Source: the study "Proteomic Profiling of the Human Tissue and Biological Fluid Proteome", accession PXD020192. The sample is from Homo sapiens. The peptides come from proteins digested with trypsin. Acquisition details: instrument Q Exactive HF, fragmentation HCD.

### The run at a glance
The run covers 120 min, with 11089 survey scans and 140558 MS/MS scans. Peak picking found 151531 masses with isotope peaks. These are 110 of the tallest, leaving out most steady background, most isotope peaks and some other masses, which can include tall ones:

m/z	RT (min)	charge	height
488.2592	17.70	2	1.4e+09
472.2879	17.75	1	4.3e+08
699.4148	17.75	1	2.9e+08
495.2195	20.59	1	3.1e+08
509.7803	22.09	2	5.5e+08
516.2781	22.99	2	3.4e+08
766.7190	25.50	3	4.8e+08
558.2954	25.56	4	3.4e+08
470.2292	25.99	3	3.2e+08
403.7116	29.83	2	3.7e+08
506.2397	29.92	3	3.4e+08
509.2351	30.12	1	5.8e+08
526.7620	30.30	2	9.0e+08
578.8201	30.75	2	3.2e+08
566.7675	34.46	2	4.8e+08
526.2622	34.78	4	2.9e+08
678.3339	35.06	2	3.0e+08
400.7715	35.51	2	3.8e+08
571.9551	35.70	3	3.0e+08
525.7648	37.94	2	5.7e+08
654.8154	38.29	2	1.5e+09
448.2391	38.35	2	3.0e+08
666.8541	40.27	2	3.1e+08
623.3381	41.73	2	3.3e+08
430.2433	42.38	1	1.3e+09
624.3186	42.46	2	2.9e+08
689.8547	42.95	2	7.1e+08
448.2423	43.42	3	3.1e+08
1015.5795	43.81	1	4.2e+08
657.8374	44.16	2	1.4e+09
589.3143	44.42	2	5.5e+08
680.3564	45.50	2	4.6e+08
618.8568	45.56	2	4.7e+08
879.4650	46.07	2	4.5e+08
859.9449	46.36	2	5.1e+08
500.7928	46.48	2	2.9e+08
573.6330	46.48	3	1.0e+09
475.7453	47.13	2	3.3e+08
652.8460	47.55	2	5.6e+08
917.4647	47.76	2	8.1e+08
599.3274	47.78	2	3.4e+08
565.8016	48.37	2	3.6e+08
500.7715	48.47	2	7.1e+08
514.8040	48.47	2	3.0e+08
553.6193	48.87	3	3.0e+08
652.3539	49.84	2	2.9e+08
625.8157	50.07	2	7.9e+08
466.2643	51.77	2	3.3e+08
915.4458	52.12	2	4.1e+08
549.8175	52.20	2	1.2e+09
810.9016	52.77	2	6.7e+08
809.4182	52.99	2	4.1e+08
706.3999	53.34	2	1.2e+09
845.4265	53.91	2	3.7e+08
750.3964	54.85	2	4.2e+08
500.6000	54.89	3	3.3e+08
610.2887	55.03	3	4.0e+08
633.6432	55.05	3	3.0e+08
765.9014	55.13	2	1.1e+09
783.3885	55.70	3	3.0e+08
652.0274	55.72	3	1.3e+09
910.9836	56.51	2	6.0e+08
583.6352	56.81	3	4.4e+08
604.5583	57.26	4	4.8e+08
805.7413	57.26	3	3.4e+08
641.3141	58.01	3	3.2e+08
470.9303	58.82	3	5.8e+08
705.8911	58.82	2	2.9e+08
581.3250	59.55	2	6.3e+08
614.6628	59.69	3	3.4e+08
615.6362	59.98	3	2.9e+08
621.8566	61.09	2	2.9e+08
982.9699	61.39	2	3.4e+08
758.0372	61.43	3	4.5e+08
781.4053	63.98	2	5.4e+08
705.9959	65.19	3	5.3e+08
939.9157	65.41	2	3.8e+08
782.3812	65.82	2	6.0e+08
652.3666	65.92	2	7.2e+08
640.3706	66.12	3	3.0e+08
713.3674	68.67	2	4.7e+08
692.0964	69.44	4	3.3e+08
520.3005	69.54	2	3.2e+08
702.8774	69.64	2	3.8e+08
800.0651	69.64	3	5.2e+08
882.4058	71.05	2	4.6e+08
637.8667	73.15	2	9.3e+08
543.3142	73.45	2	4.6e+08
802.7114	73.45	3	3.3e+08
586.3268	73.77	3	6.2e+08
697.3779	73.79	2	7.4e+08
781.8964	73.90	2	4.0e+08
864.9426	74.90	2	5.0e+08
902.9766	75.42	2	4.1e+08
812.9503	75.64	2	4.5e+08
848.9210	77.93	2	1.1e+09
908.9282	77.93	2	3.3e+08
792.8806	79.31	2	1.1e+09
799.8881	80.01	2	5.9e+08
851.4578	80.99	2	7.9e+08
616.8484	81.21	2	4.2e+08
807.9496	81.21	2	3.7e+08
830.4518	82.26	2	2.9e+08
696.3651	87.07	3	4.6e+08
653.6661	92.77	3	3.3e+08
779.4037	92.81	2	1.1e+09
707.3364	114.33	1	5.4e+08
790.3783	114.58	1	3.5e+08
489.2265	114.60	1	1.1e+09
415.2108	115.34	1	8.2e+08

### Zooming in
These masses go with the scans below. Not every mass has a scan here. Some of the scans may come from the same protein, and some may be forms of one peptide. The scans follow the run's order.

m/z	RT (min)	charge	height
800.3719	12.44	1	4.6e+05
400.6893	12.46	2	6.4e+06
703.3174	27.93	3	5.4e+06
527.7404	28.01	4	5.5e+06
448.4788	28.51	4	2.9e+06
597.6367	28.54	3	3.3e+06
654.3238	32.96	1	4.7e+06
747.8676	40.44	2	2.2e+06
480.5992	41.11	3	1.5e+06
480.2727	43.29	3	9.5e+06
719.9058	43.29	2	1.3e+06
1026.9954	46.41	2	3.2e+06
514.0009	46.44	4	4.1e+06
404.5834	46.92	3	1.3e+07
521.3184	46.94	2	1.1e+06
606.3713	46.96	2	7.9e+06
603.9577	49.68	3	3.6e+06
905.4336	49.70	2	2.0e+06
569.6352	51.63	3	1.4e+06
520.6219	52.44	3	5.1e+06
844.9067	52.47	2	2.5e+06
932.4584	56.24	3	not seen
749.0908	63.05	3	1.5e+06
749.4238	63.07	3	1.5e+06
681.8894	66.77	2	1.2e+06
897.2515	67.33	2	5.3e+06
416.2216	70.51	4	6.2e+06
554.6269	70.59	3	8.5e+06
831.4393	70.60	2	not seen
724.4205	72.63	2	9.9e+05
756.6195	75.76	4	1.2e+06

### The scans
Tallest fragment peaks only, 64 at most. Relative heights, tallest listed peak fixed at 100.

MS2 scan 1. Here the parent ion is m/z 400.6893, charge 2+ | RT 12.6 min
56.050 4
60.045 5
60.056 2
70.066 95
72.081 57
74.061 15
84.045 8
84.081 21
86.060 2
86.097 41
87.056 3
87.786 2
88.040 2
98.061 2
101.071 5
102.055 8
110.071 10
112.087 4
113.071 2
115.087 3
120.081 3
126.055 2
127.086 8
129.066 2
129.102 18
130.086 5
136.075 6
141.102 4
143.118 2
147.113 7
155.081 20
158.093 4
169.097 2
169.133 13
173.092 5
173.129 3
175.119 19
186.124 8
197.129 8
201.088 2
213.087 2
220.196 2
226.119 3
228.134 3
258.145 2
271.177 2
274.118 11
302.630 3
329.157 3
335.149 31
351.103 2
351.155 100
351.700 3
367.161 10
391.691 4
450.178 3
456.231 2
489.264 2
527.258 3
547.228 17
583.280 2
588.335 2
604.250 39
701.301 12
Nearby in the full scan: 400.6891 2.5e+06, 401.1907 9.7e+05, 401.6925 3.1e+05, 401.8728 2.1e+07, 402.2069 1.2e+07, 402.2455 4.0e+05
Fragment assignments:
351.155	y6++
70.066	imm. P
72.081	imm. V
604.250	y5
335.149	y2
155.081	int PG
175.119	y1
547.228	y4
169.133	a2
701.301	y6
274.118	y4++
367.161	int PGPD
197.129	b2
127.086	int PG-CO
158.093	y1-NH3
112.087	imm. R-NH3
302.630	y5++
450.178	y3
88.040	imm. D
213.087	int PD
Call: VPGPDC[Carbamidomethyl]R
Est. probability: 0.99
Source protein: Fascin (FSCN1, Q16658)

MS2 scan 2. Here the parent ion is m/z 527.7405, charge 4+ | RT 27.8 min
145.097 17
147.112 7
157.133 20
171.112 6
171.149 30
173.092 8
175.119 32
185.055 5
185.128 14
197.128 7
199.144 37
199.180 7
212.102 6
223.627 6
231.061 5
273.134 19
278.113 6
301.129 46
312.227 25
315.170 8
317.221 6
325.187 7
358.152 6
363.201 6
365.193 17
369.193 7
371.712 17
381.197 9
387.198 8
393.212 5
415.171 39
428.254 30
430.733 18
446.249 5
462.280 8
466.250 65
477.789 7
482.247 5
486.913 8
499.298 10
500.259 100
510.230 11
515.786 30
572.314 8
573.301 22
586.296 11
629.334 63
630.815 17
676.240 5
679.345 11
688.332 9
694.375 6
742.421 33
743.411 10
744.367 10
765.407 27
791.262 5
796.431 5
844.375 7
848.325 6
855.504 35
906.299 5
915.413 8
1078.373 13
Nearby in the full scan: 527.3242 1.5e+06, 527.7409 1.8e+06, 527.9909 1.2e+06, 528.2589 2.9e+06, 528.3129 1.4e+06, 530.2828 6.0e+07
Fragment assignments:
466.250	y8++
301.129	b6-NH3++
175.119	y1
515.786	y9++
573.301	y10++
430.733	y7++
630.815	y11++
145.097	a2
1078.373	b10
744.367	y6-NH3
688.332	y12++
381.197	y6++
173.092	b2
223.627	y3++
848.325	b8
358.152	b7-H2O++
446.249	y3
Call: TAKDSDDDDDVAVTVDRDR
Est. probability: 0.99
Source protein: Syntaxin-1A (STX1A, Q16623)

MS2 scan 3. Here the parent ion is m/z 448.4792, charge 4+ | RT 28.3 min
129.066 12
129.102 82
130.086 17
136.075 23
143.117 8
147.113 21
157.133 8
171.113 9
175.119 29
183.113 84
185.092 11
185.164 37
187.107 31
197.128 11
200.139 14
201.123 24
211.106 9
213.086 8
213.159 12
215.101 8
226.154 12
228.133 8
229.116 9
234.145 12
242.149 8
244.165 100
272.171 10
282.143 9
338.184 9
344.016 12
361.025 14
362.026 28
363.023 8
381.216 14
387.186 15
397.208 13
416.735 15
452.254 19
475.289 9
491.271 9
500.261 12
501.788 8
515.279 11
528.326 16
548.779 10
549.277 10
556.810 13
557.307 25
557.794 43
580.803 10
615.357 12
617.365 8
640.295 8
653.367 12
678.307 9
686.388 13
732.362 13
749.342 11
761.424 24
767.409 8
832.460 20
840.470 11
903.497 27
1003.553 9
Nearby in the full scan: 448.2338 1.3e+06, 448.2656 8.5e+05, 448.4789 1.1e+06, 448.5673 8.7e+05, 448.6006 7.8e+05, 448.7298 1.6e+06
Fragment assignments:
129.102	y1-H2O
201.123	a2
136.075	imm. Y
147.113	y1
130.086	y1-NH3
528.326	y4
686.388	y6
732.362	y13++
615.357	y5
840.470	y8
229.116	b2
211.106	b2-H2O
Call: IDVEGHHYGPASPQRK
Est. probability: 0.90
Source protein: Glycerophosphocholine cholinephosphodiesterase ENPP6 (ENPP6, Q6UWR7)

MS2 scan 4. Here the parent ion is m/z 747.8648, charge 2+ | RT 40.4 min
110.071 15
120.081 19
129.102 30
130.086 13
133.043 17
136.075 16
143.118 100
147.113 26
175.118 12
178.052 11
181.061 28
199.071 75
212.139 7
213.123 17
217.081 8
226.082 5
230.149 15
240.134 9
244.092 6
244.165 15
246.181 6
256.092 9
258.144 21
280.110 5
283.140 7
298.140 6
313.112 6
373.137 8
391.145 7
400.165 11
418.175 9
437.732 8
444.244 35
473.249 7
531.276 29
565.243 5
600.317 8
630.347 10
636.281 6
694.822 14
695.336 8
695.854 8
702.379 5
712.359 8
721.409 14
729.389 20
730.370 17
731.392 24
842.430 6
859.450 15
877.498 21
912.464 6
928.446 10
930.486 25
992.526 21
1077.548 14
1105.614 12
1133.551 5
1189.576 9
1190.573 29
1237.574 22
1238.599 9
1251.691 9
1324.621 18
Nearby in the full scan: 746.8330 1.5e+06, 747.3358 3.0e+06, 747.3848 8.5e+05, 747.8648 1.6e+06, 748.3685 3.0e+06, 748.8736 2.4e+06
Fragment assignments:
143.118	a1
444.244	y4
129.102	y1-H2O
531.276	y5
147.113	y1
930.486	y9
731.392	y7
258.144	b2
120.081	imm. F
1324.621	y12
133.043	imm. C(cam)
859.450	y8
230.149	a2
1077.548	y10
130.086	y1-NH3
400.165	b3-H2O
630.347	y6
240.134	b2-H2O
418.175	b3
636.281	b5
298.140	int PAE
842.430	y8-NH3
565.243	b4
Call: [Carbamidomethyl]-LSC[Carbamidomethyl]FAQTVSPAEK
Est. probability: 0.85
Source protein: Fascin (FSCN1, Q16658)

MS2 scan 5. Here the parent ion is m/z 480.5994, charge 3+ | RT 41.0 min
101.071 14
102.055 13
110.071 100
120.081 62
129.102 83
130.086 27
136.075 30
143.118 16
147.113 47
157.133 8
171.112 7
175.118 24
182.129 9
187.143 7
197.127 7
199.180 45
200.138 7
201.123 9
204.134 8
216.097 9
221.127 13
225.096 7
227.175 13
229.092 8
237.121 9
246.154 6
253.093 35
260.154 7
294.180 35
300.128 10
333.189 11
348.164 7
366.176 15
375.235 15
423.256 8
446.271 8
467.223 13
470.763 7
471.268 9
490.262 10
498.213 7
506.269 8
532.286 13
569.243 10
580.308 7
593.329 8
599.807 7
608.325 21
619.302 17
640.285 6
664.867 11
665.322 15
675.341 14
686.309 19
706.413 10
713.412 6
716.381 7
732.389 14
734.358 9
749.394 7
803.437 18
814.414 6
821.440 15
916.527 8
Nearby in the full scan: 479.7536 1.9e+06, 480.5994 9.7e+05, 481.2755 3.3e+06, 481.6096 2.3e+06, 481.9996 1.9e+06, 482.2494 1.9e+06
Fragment assignments:
110.071	imm. H
175.118	y1
619.302	y5
375.235	y3
732.389	y6
102.055	imm. E
467.223	b4
490.262	y4
237.121	y4-NH3++
580.308	b5
225.096	b2
Call: HSEIIKLEN[Deamidated]SIR
Est. probability: 0.95
Source protein: Syntaxin-1A (STX1A, Q16623)

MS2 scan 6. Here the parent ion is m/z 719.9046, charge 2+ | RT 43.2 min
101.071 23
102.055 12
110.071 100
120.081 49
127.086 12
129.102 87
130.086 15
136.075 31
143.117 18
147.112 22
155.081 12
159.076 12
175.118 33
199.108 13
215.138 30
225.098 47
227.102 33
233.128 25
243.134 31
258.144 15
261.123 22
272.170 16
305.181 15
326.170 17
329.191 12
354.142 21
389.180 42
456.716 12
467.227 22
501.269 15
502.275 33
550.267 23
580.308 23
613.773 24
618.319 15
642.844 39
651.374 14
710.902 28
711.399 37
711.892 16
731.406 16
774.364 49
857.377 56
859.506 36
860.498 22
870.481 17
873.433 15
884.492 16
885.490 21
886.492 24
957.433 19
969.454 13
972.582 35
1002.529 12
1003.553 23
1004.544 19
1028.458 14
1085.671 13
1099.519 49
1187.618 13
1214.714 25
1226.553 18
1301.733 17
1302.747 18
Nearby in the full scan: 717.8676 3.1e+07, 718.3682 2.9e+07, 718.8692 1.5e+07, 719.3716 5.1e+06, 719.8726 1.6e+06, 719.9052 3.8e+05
Compared with scan 5, this peptide measures about 0.98 Da lighter. Recurring here: scan 5's b2, b4, b5 and y1. Shifted by that mass: that scan's y5 to 618.319, y6 to 731.406.
Fragment assignments:
110.071	imm. H
225.098	b2
711.399	precursor-NH3++
859.506	y7
972.582	y8
175.118	y1
710.902	precursor-H2O++
1214.714	y10
580.308	b5
467.227	b4
354.142	b3
1302.747	y11 M+1
1301.733	y11
731.406	y6
618.319	y5
651.374	y11++
1085.671	y9
102.055	imm. E
Call: HSEIIKLENSIR
Est. probability: 0.99
Source protein: Syntaxin-1A (STX1A, Q16623)

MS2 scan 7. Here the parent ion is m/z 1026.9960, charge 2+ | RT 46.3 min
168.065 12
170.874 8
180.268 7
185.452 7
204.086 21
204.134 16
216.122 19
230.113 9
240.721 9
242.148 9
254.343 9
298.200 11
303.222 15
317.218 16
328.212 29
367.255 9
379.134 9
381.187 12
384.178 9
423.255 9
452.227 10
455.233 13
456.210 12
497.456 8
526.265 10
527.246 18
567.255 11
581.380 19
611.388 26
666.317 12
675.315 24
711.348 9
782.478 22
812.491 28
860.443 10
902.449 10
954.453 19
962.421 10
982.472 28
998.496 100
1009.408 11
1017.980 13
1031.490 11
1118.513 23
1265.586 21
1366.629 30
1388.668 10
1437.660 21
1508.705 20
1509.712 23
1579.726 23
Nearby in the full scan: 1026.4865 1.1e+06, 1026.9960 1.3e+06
Fragment assignments:
317.218	y3
204.134	y2
1017.980	precursor-H2O++
381.187	b3
666.317	b6
567.255	b5
452.227	b4
711.348	y6
Call: KDHADVSNQLYAC[Carbamidomethyl]YAIGK
Est. probability: 0.90
Source protein: V-type proton ATPase subunit B, brain isoform (ATP6V1B2, P21281)
Another precursor seems to contribute: QTTAAAAATFSEQVGGGSGGAGR (2+), giving b2 230.113, y9 675.315, y12 1031.490, y13 1118.513, y14 1265.586, y15 1366.629, y16 1437.660, y17 1508.705

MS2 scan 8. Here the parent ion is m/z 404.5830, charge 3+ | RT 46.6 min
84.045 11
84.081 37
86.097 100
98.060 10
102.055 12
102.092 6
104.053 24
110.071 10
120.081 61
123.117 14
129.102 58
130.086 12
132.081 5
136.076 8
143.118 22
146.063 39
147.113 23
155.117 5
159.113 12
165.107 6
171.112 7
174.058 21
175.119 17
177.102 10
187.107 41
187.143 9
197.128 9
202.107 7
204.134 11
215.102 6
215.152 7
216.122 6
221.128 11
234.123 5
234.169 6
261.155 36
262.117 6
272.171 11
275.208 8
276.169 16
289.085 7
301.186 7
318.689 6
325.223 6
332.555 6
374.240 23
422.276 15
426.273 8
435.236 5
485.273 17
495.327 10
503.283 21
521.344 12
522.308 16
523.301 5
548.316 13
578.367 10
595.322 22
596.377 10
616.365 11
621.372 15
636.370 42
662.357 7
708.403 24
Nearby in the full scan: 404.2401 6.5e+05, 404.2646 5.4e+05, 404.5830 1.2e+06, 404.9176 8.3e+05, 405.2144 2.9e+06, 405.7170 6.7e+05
Fragment assignments:
86.097	imm. L/I
129.102	y1-H2O
187.107	y2-NH3
84.081	imm. K-NH3
261.155	y3
374.240	y4
147.113	y1
143.118	a2
503.283	y5
485.273	y5-H2O
102.055	imm. E
130.086	y1-NH3
616.365	y6
204.134	y2
84.045	imm. E-H2O
578.367	b6-H2O
495.327	b5
596.377	b6
426.273	int KPVT
171.112	b2
325.223	int KPV
Call: GIKPVTLELGGK
Est. probability: 0.99
Source protein: 4-trimethylaminobutyraldehyde dehydrogenase (ALDH9A1, P49189)

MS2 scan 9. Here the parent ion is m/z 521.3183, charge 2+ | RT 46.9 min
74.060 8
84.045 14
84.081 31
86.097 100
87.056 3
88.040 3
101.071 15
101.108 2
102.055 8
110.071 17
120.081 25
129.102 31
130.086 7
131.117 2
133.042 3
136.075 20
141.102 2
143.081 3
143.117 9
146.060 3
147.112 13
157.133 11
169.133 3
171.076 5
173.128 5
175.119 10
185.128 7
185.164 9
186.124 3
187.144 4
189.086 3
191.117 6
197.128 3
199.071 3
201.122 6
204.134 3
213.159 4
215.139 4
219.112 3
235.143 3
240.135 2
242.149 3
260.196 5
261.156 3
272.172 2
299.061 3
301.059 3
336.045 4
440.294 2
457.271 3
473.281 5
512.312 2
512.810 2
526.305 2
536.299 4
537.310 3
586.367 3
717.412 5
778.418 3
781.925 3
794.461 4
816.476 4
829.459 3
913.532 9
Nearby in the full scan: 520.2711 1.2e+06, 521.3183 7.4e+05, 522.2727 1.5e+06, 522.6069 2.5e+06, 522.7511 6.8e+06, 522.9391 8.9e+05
Relative to scan 8, the neutral mass is about 170.11 Da lighter. The two peak together, so the shorter may have broken off the longer in the ion source. Recurring here: scan 8's y1, y2 and y3.
Fragment assignments:
86.097	imm. L/I
129.102	y1-H2O
84.081	imm. K-NH3
84.045	imm. E-H2O
147.112	y1
913.532	y9
102.055	imm. E
74.060	imm. T
130.086	y1-NH3
717.412	y7
816.476	y8
457.271	y9++
204.134	y2
186.124	y2-H2O
261.156	y3
101.108	a1
512.810	precursor-NH3++
512.312	precursor-H2O++
Call: KPVTLELGGK
Est. probability: 0.85
Source protein: 4-trimethylaminobutyraldehyde dehydrogenase (ALDH9A1, P49189)

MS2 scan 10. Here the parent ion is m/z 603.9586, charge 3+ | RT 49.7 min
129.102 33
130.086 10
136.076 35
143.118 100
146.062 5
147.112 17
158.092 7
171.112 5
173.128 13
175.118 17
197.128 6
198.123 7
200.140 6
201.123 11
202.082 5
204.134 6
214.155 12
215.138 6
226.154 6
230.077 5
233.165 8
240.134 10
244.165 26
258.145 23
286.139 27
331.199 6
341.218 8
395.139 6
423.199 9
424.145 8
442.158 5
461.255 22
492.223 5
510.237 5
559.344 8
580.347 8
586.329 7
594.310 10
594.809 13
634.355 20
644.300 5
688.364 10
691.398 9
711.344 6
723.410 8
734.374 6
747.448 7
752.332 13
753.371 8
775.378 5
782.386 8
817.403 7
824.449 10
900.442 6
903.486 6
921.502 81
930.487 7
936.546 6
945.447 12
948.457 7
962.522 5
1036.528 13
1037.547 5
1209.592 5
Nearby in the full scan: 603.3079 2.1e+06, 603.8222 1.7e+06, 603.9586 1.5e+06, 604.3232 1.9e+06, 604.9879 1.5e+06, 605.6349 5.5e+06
Compared with scan 7, the neutral mass is about 243.12 Da lighter. The peaks in common include that scan's y2 and y6. Moved by the same mass: that scan's b6 to 423.199 (b4 here).
Fragment assignments:
136.076	imm. Y
129.102	y1-H2O
147.112	y1
752.332	b7
945.447	y8
130.086	y1-NH3
423.199	b4
782.386	y7
204.134	y2
711.344	y6
492.223	b5-H2O
Call: HADVSNQLYAC[Carbamidomethyl]YAIGK
Est. probability: 0.98
Source protein: V-type proton ATPase subunit B, brain isoform (ATP6V1B2, P21281)

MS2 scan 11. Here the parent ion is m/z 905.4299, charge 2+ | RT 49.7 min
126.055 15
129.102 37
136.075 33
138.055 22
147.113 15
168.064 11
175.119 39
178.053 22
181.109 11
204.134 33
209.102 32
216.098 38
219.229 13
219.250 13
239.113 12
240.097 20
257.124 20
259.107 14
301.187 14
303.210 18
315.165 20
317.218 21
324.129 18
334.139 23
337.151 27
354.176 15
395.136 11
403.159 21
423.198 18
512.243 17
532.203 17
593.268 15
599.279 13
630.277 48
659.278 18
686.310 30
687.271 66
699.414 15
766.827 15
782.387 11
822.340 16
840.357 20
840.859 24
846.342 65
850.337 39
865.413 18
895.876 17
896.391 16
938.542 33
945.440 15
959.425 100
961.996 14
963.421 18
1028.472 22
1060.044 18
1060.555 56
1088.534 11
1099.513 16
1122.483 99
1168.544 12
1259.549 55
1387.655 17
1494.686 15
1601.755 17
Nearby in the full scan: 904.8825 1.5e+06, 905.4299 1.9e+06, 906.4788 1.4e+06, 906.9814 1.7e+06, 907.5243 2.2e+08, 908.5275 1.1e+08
The same neutral mass as scan 10, at another charge and at about the same time. Recurring here: scan 10's b4, y1, y2, y7 and y8.
Fragment assignments:
1259.549	b11
630.277	b11++
129.102	y1-H2O
204.134	y2
136.075	imm. Y
209.102	b2
1028.472	b9
317.218	y3
324.129	b3
865.413	b8
423.198	b4
1601.755	y14
1387.655	y12
1099.513	b10
147.113	y1
945.440	y8
181.109	a2
395.136	int YAC[Carbamidomethyl]
782.387	y7
Call: HADVSNQLYAC[Carbamidomethyl]YAIGK
Est. probability: 0.99
Source protein: V-type proton ATPase subunit B, brain isoform (ATP6V1B2, P21281)

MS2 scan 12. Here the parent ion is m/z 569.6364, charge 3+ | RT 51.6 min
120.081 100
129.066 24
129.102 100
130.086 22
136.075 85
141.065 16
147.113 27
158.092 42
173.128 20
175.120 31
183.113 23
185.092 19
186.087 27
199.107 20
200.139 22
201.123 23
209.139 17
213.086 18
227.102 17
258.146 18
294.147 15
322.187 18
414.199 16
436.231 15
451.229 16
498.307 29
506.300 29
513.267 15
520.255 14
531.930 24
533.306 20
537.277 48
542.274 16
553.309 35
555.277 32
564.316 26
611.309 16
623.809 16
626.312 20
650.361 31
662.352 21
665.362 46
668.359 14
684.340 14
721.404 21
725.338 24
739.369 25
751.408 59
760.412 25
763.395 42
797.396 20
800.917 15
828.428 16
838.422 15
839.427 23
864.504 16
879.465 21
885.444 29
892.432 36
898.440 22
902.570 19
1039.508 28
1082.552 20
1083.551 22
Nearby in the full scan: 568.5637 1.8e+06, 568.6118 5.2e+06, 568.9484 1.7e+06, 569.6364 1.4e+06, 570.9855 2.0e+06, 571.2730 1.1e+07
Fragment assignments:
120.081	imm. F
136.075	imm. Y
665.362	y5
158.092	y1-NH3
553.309	b5
650.361	b6
175.120	y1
885.444	y7
1039.508	y9-H2O
564.316	y4
721.404	b7
879.465	b9
322.187	y2
451.229	y3
828.428	y6
520.255	y9-H2O++
684.340	b13-H2O++
Call: VARPEPATGYTLEFR
Est. probability: 0.99
Source protein: Fascin (FSCN1, Q16658)

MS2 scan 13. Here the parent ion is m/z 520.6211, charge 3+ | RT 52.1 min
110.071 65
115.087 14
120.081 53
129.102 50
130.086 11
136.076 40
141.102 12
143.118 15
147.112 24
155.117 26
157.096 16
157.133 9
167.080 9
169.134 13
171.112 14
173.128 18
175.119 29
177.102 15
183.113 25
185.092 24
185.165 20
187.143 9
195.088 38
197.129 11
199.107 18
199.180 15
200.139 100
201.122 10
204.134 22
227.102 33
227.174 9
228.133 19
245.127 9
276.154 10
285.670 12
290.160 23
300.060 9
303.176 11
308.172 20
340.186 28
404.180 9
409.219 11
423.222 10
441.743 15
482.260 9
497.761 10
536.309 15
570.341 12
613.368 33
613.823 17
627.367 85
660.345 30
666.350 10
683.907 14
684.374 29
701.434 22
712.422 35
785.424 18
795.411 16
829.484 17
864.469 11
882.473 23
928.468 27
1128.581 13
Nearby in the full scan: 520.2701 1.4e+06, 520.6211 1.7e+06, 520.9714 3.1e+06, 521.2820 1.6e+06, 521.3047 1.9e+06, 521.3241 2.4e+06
Fragment assignments:
684.374	y8
175.119	y1
882.473	y10
785.424	y9
441.743	y10++
115.087	a2
570.341	y6
285.670	y6++
303.176	y3
864.469	y10-H2O
482.260	b5
Call: AAPELPVPTGGPAVGAR
Est. probability: 0.99
Source protein: V-type proton ATPase subunit B, brain isoform (ATP6V1B2, P21281)

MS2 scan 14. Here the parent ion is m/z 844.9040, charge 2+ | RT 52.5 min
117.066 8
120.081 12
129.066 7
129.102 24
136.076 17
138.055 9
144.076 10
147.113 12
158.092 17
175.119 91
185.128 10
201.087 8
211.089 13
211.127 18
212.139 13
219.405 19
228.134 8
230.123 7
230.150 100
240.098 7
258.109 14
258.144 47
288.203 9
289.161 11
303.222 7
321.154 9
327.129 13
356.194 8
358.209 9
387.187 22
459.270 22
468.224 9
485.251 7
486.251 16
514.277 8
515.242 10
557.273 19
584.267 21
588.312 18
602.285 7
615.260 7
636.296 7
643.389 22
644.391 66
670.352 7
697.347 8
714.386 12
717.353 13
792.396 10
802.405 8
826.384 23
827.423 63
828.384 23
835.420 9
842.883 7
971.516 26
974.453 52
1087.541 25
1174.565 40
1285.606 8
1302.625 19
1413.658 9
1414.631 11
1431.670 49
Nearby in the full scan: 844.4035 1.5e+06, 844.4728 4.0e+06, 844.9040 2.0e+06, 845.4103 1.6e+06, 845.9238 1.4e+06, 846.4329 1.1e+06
Fragment assignments:
230.150	a2
175.119	y1
974.453	y8
1431.670	y12
258.144	b2
1174.565	y10
1087.541	y9
828.384	y7-NH3
826.384	b7-H2O
387.187	b3
459.270	y4
584.267	b5-H2O
1302.625	y11
588.312	y5
158.092	y1-NH3
258.109	int EQ
717.353	y6
1414.631	y12-NH3
289.161	y2
515.242	b4
1413.658	y12-H2O
117.066	a1
228.134	int LN
697.347	b6-H2O
1285.606	y11-NH3
240.098	int EQ-H2O
602.285	b5
Call: [Carbamidomethyl]-SIEQSIEQEEGLNR
Est. probability: 0.45
Source protein: Syntaxin-1A (STX1A, Q16623), if the peptide is right

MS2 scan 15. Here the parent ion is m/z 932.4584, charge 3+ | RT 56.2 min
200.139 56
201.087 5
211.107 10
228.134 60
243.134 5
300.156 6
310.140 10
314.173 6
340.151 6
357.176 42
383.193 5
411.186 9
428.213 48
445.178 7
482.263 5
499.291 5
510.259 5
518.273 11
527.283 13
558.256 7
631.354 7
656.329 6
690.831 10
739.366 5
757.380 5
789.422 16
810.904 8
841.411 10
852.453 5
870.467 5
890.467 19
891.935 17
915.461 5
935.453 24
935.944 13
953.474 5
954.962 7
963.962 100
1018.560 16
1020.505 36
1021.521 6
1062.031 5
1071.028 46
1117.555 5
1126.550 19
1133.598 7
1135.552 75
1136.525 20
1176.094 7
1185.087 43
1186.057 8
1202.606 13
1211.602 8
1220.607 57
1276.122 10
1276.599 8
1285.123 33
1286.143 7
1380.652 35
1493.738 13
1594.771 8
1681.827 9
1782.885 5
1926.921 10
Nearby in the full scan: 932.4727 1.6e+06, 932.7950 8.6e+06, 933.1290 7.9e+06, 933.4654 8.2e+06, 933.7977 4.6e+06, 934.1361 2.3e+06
Fragment assignments:
228.134	b2
1220.607	y11
200.139	a2
428.213	b4
357.176	b3
1380.652	y12
890.467	y8
1018.560	y9
789.422	y7
527.283	b5
1202.606	b12
1493.738	y13
518.273	y4
211.107	b2-NH3
690.831	y12++
411.186	b4-NH3
1133.598	y10
631.354	y5
340.151	b3-NH3
314.173	int LEA
300.156	int EAV
656.329	b6
739.366	b7-H2O
510.259	b5-NH3
499.291	a5
852.453	b8-H2O
243.134	int LE
757.380	b7
201.087	int EA
870.467	b8
Call: NLEAVETLGSTSVIC[Carbamidomethyl]SDKTGTLTQNR as its M+1 isotope
Est. probability: 0.90
Source protein: Potassium-transporting ATPase alpha chain 1 (ATP4A, P20648)

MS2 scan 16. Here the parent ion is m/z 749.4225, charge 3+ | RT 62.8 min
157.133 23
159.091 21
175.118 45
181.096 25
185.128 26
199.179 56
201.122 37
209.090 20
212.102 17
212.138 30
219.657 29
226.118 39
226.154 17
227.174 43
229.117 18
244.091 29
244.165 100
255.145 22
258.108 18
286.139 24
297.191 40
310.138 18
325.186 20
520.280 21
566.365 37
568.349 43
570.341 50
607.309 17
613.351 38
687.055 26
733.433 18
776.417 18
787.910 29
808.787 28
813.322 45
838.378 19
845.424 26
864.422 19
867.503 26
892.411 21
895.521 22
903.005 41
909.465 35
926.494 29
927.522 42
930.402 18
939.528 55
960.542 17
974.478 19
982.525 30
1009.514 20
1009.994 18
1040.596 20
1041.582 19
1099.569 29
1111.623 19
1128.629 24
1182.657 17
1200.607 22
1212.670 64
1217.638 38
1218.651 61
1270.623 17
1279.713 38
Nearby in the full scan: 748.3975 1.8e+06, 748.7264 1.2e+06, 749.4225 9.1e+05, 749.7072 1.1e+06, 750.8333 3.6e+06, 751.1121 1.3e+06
Fragment assignments:
244.165	y2
1218.651	b13-H2O
568.349	y5
903.005	y18++
1279.713	y12
867.503	y17++
895.521	y8
1040.596	b21-H2O++
226.154	y2-H2O
1182.657	y11
Call: VSPRAASPAKPSSLDLVPNLPK as its M+2 isotope
Est. probability: 0.60
Source protein: Synaptopodin (SYNPO, Q8N3V7), if the peptide is right

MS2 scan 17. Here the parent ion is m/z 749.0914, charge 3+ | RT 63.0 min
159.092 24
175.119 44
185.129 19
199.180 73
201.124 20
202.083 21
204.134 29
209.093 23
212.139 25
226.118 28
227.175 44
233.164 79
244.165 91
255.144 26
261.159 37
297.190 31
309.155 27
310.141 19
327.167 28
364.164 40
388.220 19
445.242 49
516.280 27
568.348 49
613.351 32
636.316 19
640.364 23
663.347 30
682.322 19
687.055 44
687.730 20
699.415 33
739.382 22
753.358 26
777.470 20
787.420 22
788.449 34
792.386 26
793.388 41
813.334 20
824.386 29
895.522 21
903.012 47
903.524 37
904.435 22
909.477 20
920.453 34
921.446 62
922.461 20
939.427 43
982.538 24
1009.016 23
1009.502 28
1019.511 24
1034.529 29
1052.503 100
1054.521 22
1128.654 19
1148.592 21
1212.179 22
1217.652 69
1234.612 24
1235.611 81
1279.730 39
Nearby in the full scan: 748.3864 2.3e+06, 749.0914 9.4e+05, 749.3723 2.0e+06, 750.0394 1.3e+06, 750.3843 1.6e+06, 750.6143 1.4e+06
Fragment assignments:
244.165	y2
568.348	y5
903.012	y18++
1279.730	y12
788.449	y15++
640.364	y12++
895.522	y8
Call: VSPRAASPAKPSSLDLVPNLPK as its M+1 isotope
Est. probability: 0.50
Source protein: Synaptopodin (SYNPO, Q8N3V7), if the peptide is right

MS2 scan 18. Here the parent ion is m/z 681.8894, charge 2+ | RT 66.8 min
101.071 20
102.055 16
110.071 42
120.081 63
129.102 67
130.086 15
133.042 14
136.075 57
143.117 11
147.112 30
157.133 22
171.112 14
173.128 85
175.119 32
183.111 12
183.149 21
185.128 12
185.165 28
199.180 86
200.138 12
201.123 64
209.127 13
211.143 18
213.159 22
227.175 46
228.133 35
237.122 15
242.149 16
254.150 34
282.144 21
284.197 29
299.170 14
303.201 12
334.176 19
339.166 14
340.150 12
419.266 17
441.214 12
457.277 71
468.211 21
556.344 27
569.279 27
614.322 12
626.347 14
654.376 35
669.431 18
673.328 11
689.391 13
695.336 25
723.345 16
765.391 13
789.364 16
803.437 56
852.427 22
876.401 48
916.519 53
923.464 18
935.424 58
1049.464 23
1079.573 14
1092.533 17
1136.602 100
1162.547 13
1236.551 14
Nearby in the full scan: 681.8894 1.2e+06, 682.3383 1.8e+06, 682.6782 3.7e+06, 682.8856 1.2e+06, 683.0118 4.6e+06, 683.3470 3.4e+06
Fragment assignments:
1136.602	y10
199.180	a2
457.277	y4-NH3
136.075	imm. Y
803.437	y7
916.519	y8
227.175	b2
175.119	y1
284.197	b3
334.176	int LGY
1079.573	y9
689.391	y6
Call: ILGYLNTNVLSR
Est. probability: 0.99
Source protein: Sodium-dependent neutral amino acid transporter SLC6A17 (SLC6A17, Q9H1V8)

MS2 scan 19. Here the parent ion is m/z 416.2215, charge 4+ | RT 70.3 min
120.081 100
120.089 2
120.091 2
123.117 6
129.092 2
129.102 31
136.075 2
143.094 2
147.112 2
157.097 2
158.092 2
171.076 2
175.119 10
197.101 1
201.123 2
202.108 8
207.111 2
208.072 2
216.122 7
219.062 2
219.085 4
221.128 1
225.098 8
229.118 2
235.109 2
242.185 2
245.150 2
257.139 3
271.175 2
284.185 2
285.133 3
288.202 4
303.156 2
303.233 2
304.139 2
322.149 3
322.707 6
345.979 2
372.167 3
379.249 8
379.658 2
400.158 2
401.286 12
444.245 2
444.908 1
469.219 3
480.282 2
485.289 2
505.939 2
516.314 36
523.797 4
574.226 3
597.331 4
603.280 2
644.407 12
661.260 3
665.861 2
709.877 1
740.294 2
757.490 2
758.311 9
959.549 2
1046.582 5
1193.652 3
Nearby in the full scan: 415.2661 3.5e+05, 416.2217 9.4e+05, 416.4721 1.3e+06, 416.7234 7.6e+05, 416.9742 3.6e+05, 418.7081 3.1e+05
Fragment assignments:
120.081	imm. F
516.314	y4
401.286	y3
644.407	y5
175.119	y1
225.098	int SH
379.249	y6++
322.707	y5++
1046.582	y9
288.202	y2
597.331	y10++
523.797	y9++
469.219	b4
1193.652	y10
257.139	int HF-CO
285.133	int HF
372.167	int SHF
322.149	int PSH
207.111	int FS-CO
304.139	int PSH-H2O
665.861	y11++
271.175	y2-NH3
201.123	int DL-CO
444.245	y11+++
757.490	y6
242.185	int LK
235.109	int FS
959.549	y8
158.092	y1-NH3
480.282	y8++
229.118	int DL
197.101	int SH-CO
Call: FPSHFSSDLKDLLR
Est. probability: 0.99
Source protein: cAMP-dependent protein kinase catalytic subunit alpha (PRKACA, P17612) (or a close relative)

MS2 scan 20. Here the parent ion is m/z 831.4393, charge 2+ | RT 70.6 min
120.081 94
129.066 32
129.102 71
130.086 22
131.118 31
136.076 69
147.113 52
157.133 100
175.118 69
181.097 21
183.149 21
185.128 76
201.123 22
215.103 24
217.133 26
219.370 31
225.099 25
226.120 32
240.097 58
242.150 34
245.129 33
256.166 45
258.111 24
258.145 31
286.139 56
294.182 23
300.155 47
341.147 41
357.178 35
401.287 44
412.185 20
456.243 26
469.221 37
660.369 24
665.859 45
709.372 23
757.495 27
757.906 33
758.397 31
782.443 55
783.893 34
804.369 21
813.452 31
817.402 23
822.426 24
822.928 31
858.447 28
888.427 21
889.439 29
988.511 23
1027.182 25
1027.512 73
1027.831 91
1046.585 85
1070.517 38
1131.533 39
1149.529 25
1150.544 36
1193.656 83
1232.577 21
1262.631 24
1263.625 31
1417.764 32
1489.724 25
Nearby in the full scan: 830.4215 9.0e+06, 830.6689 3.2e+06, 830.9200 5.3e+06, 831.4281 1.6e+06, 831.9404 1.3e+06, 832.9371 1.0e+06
The same neutral mass as scan 19, at another charge and at about the same time. The peaks in common include that scan's b4, y1, y3, y6, y9, y10 and y11++.
Fragment assignments:
120.081	imm. F
1046.585	y9
1193.656	y10
175.118	y1
665.859	y11++
401.287	y3
469.221	b4
757.906	y13++
245.129	b2
822.928	precursor-NH3++
757.495	y6
217.133	a2
822.426	precursor-H2O++
709.372	y12++
Call: FPSHFSSDLKDLLR
Est. probability: 0.99
Source protein: cAMP-dependent protein kinase catalytic subunit alpha (PRKACA, P17612) (or a close relative)

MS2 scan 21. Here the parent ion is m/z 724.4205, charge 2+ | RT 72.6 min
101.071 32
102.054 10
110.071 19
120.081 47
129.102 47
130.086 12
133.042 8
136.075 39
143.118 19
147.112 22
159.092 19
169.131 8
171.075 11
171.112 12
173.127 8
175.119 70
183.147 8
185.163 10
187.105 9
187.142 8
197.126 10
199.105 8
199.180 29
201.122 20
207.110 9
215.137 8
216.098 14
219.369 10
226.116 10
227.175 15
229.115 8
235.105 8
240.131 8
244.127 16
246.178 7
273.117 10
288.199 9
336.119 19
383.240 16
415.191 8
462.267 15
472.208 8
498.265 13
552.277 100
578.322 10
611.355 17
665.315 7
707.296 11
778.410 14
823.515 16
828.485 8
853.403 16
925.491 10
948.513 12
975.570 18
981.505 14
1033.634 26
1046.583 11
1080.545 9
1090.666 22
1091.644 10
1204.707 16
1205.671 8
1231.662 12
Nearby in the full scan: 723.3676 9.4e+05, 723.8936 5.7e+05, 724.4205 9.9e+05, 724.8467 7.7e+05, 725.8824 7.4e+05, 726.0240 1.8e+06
Fragment assignments:
129.102	y1-H2O
1033.634	y9
1090.666	y10
147.112	y1
110.071	imm. H
611.355	y5
244.127	b3
383.240	y3
1204.707	y11
823.515	y7
498.265	y4
130.086	y1-NH3
226.116	b3-H2O
415.191	b5
246.178	y2
Call: SGVNGPLVILDHVK
Est. probability: 0.99
Source protein: V-type proton ATPase subunit B, brain isoform (ATP6V1B2, P21281)

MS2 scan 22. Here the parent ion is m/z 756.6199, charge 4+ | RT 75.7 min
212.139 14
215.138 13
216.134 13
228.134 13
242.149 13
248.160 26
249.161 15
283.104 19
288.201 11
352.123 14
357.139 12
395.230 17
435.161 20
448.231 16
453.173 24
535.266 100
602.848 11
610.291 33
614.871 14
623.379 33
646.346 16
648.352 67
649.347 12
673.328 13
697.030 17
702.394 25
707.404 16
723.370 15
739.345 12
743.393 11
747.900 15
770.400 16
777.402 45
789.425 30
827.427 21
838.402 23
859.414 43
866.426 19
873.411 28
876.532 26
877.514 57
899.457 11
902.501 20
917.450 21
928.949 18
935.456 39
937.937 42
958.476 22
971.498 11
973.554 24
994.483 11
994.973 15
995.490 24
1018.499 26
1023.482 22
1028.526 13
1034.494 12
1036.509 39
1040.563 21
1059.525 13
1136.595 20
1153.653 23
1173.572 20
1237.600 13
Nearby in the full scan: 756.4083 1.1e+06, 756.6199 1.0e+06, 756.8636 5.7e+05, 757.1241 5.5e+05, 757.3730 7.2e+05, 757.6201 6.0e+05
Fragment assignments:
535.266	y4
648.352	y5
777.402	y6
859.414	b23+++
937.937	b16++
1036.509	y9
935.456	y8
873.411	b15++
1018.499	y9-H2O
917.450	y8-H2O
928.949	b16-H2O++
448.231	y3
216.134	b2
743.393	b7
971.498	b9
288.201	y2
994.483	b17++
Call: SKEGLLDVEKLEC[Carbamidomethyl]EDELTGTEISC[Carbamidomethyl]LR
Est. probability: 0.90
Source protein: Guanylate cyclase soluble subunit beta-1 (GUCY1B1, Q02153)

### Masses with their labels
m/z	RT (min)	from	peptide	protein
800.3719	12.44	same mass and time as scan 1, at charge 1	VPGPDC[Carbamidomethyl]R	FSCN1
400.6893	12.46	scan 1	VPGPDC[Carbamidomethyl]R	FSCN1
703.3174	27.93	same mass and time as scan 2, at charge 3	TAKDSDDDDDVAVTVDRDR	STX1A
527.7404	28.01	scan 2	TAKDSDDDDDVAVTVDRDR	STX1A
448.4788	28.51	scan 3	IDVEGHHYGPASPQRK	ENPP6
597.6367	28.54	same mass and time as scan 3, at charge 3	IDVEGHHYGPASPQRK	ENPP6
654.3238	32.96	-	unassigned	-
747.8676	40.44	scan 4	[Carbamidomethyl]-LSC[Carbamidomethyl]FAQTVSPAEK	FSCN1
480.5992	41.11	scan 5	HSEIIKLEN[Deamidated]SIR	STX1A
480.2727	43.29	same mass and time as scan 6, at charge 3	HSEIIKLENSIR	STX1A
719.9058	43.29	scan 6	HSEIIKLENSIR	STX1A
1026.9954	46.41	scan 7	KDHADVSNQLYAC[Carbamidomethyl]YAIGK	ATP6V1B2
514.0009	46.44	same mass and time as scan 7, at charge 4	KDHADVSNQLYAC[Carbamidomethyl]YAIGK	ATP6V1B2
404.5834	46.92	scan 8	GIKPVTLELGGK	ALDH9A1
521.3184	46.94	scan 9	KPVTLELGGK	ALDH9A1
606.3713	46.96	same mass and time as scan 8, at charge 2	GIKPVTLELGGK	ALDH9A1
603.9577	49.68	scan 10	HADVSNQLYAC[Carbamidomethyl]YAIGK	ATP6V1B2
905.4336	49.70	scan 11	HADVSNQLYAC[Carbamidomethyl]YAIGK	ATP6V1B2
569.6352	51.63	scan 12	VARPEPATGYTLEFR	FSCN1
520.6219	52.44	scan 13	AAPELPVPTGGPAVGAR	ATP6V1B2
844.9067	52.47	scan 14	[Carbamidomethyl]-SIEQSIEQEEGLNR (only a guess)	STX1A, if the peptide is right
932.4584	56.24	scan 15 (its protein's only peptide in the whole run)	NLEAVETLGSTSVIC[Carbamidomethyl]SDKTGTLTQNR as its M+1 isotope	ATP4A (rests on one peptide)
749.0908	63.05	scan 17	VSPRAASPAKPSSLDLVPNLPK as its M+1 isotope (only a guess)	SYNPO, if the peptide is right
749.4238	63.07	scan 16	VSPRAASPAKPSSLDLVPNLPK as its M+2 isotope (uncertain)	SYNPO, if the peptide is right
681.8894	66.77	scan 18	ILGYLNTNVLSR	SLC6A17
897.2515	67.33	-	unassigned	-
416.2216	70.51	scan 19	FPSHFSSDLKDLLR	PRKACA (or a close relative)
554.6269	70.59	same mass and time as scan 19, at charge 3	FPSHFSSDLKDLLR	PRKACA (or a close relative)
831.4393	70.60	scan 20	FPSHFSSDLKDLLR	PRKACA (or a close relative)
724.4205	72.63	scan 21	SGVNGPLVILDHVK	ATP6V1B2
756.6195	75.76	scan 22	SKEGLLDVEKLEC[Carbamidomethyl]EDELTGTEISC[Carbamidomethyl]LR	GUCY1B1

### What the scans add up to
- Scans 1, 4 and 12: 3 peptides of Fascin (FSCN1, Q16658). These scans cover residues 84-90, 119-131 and 203-217 of its 493 residues.
- Scans 2, 5 and 6: 2 peptides of Syntaxin-1A (STX1A, Q16623). These scans cover residues 10-28 and 199-210 of its 288 residues. Scan 14 may belong here too.
- Scans 7, 10, 11, 13 and 21: 4 peptides of V-type proton ATPase subunit B, brain isoform (ATP6V1B2, P21281). These scans cover residues 13-29, 51-64 and 413-430 of its 511 residues.
- Scans 8 and 9: 2 peptides of 4-trimethylaminobutyraldehyde dehydrogenase (ALDH9A1, P49189). These scans cover residues 247-258 of its 494 residues.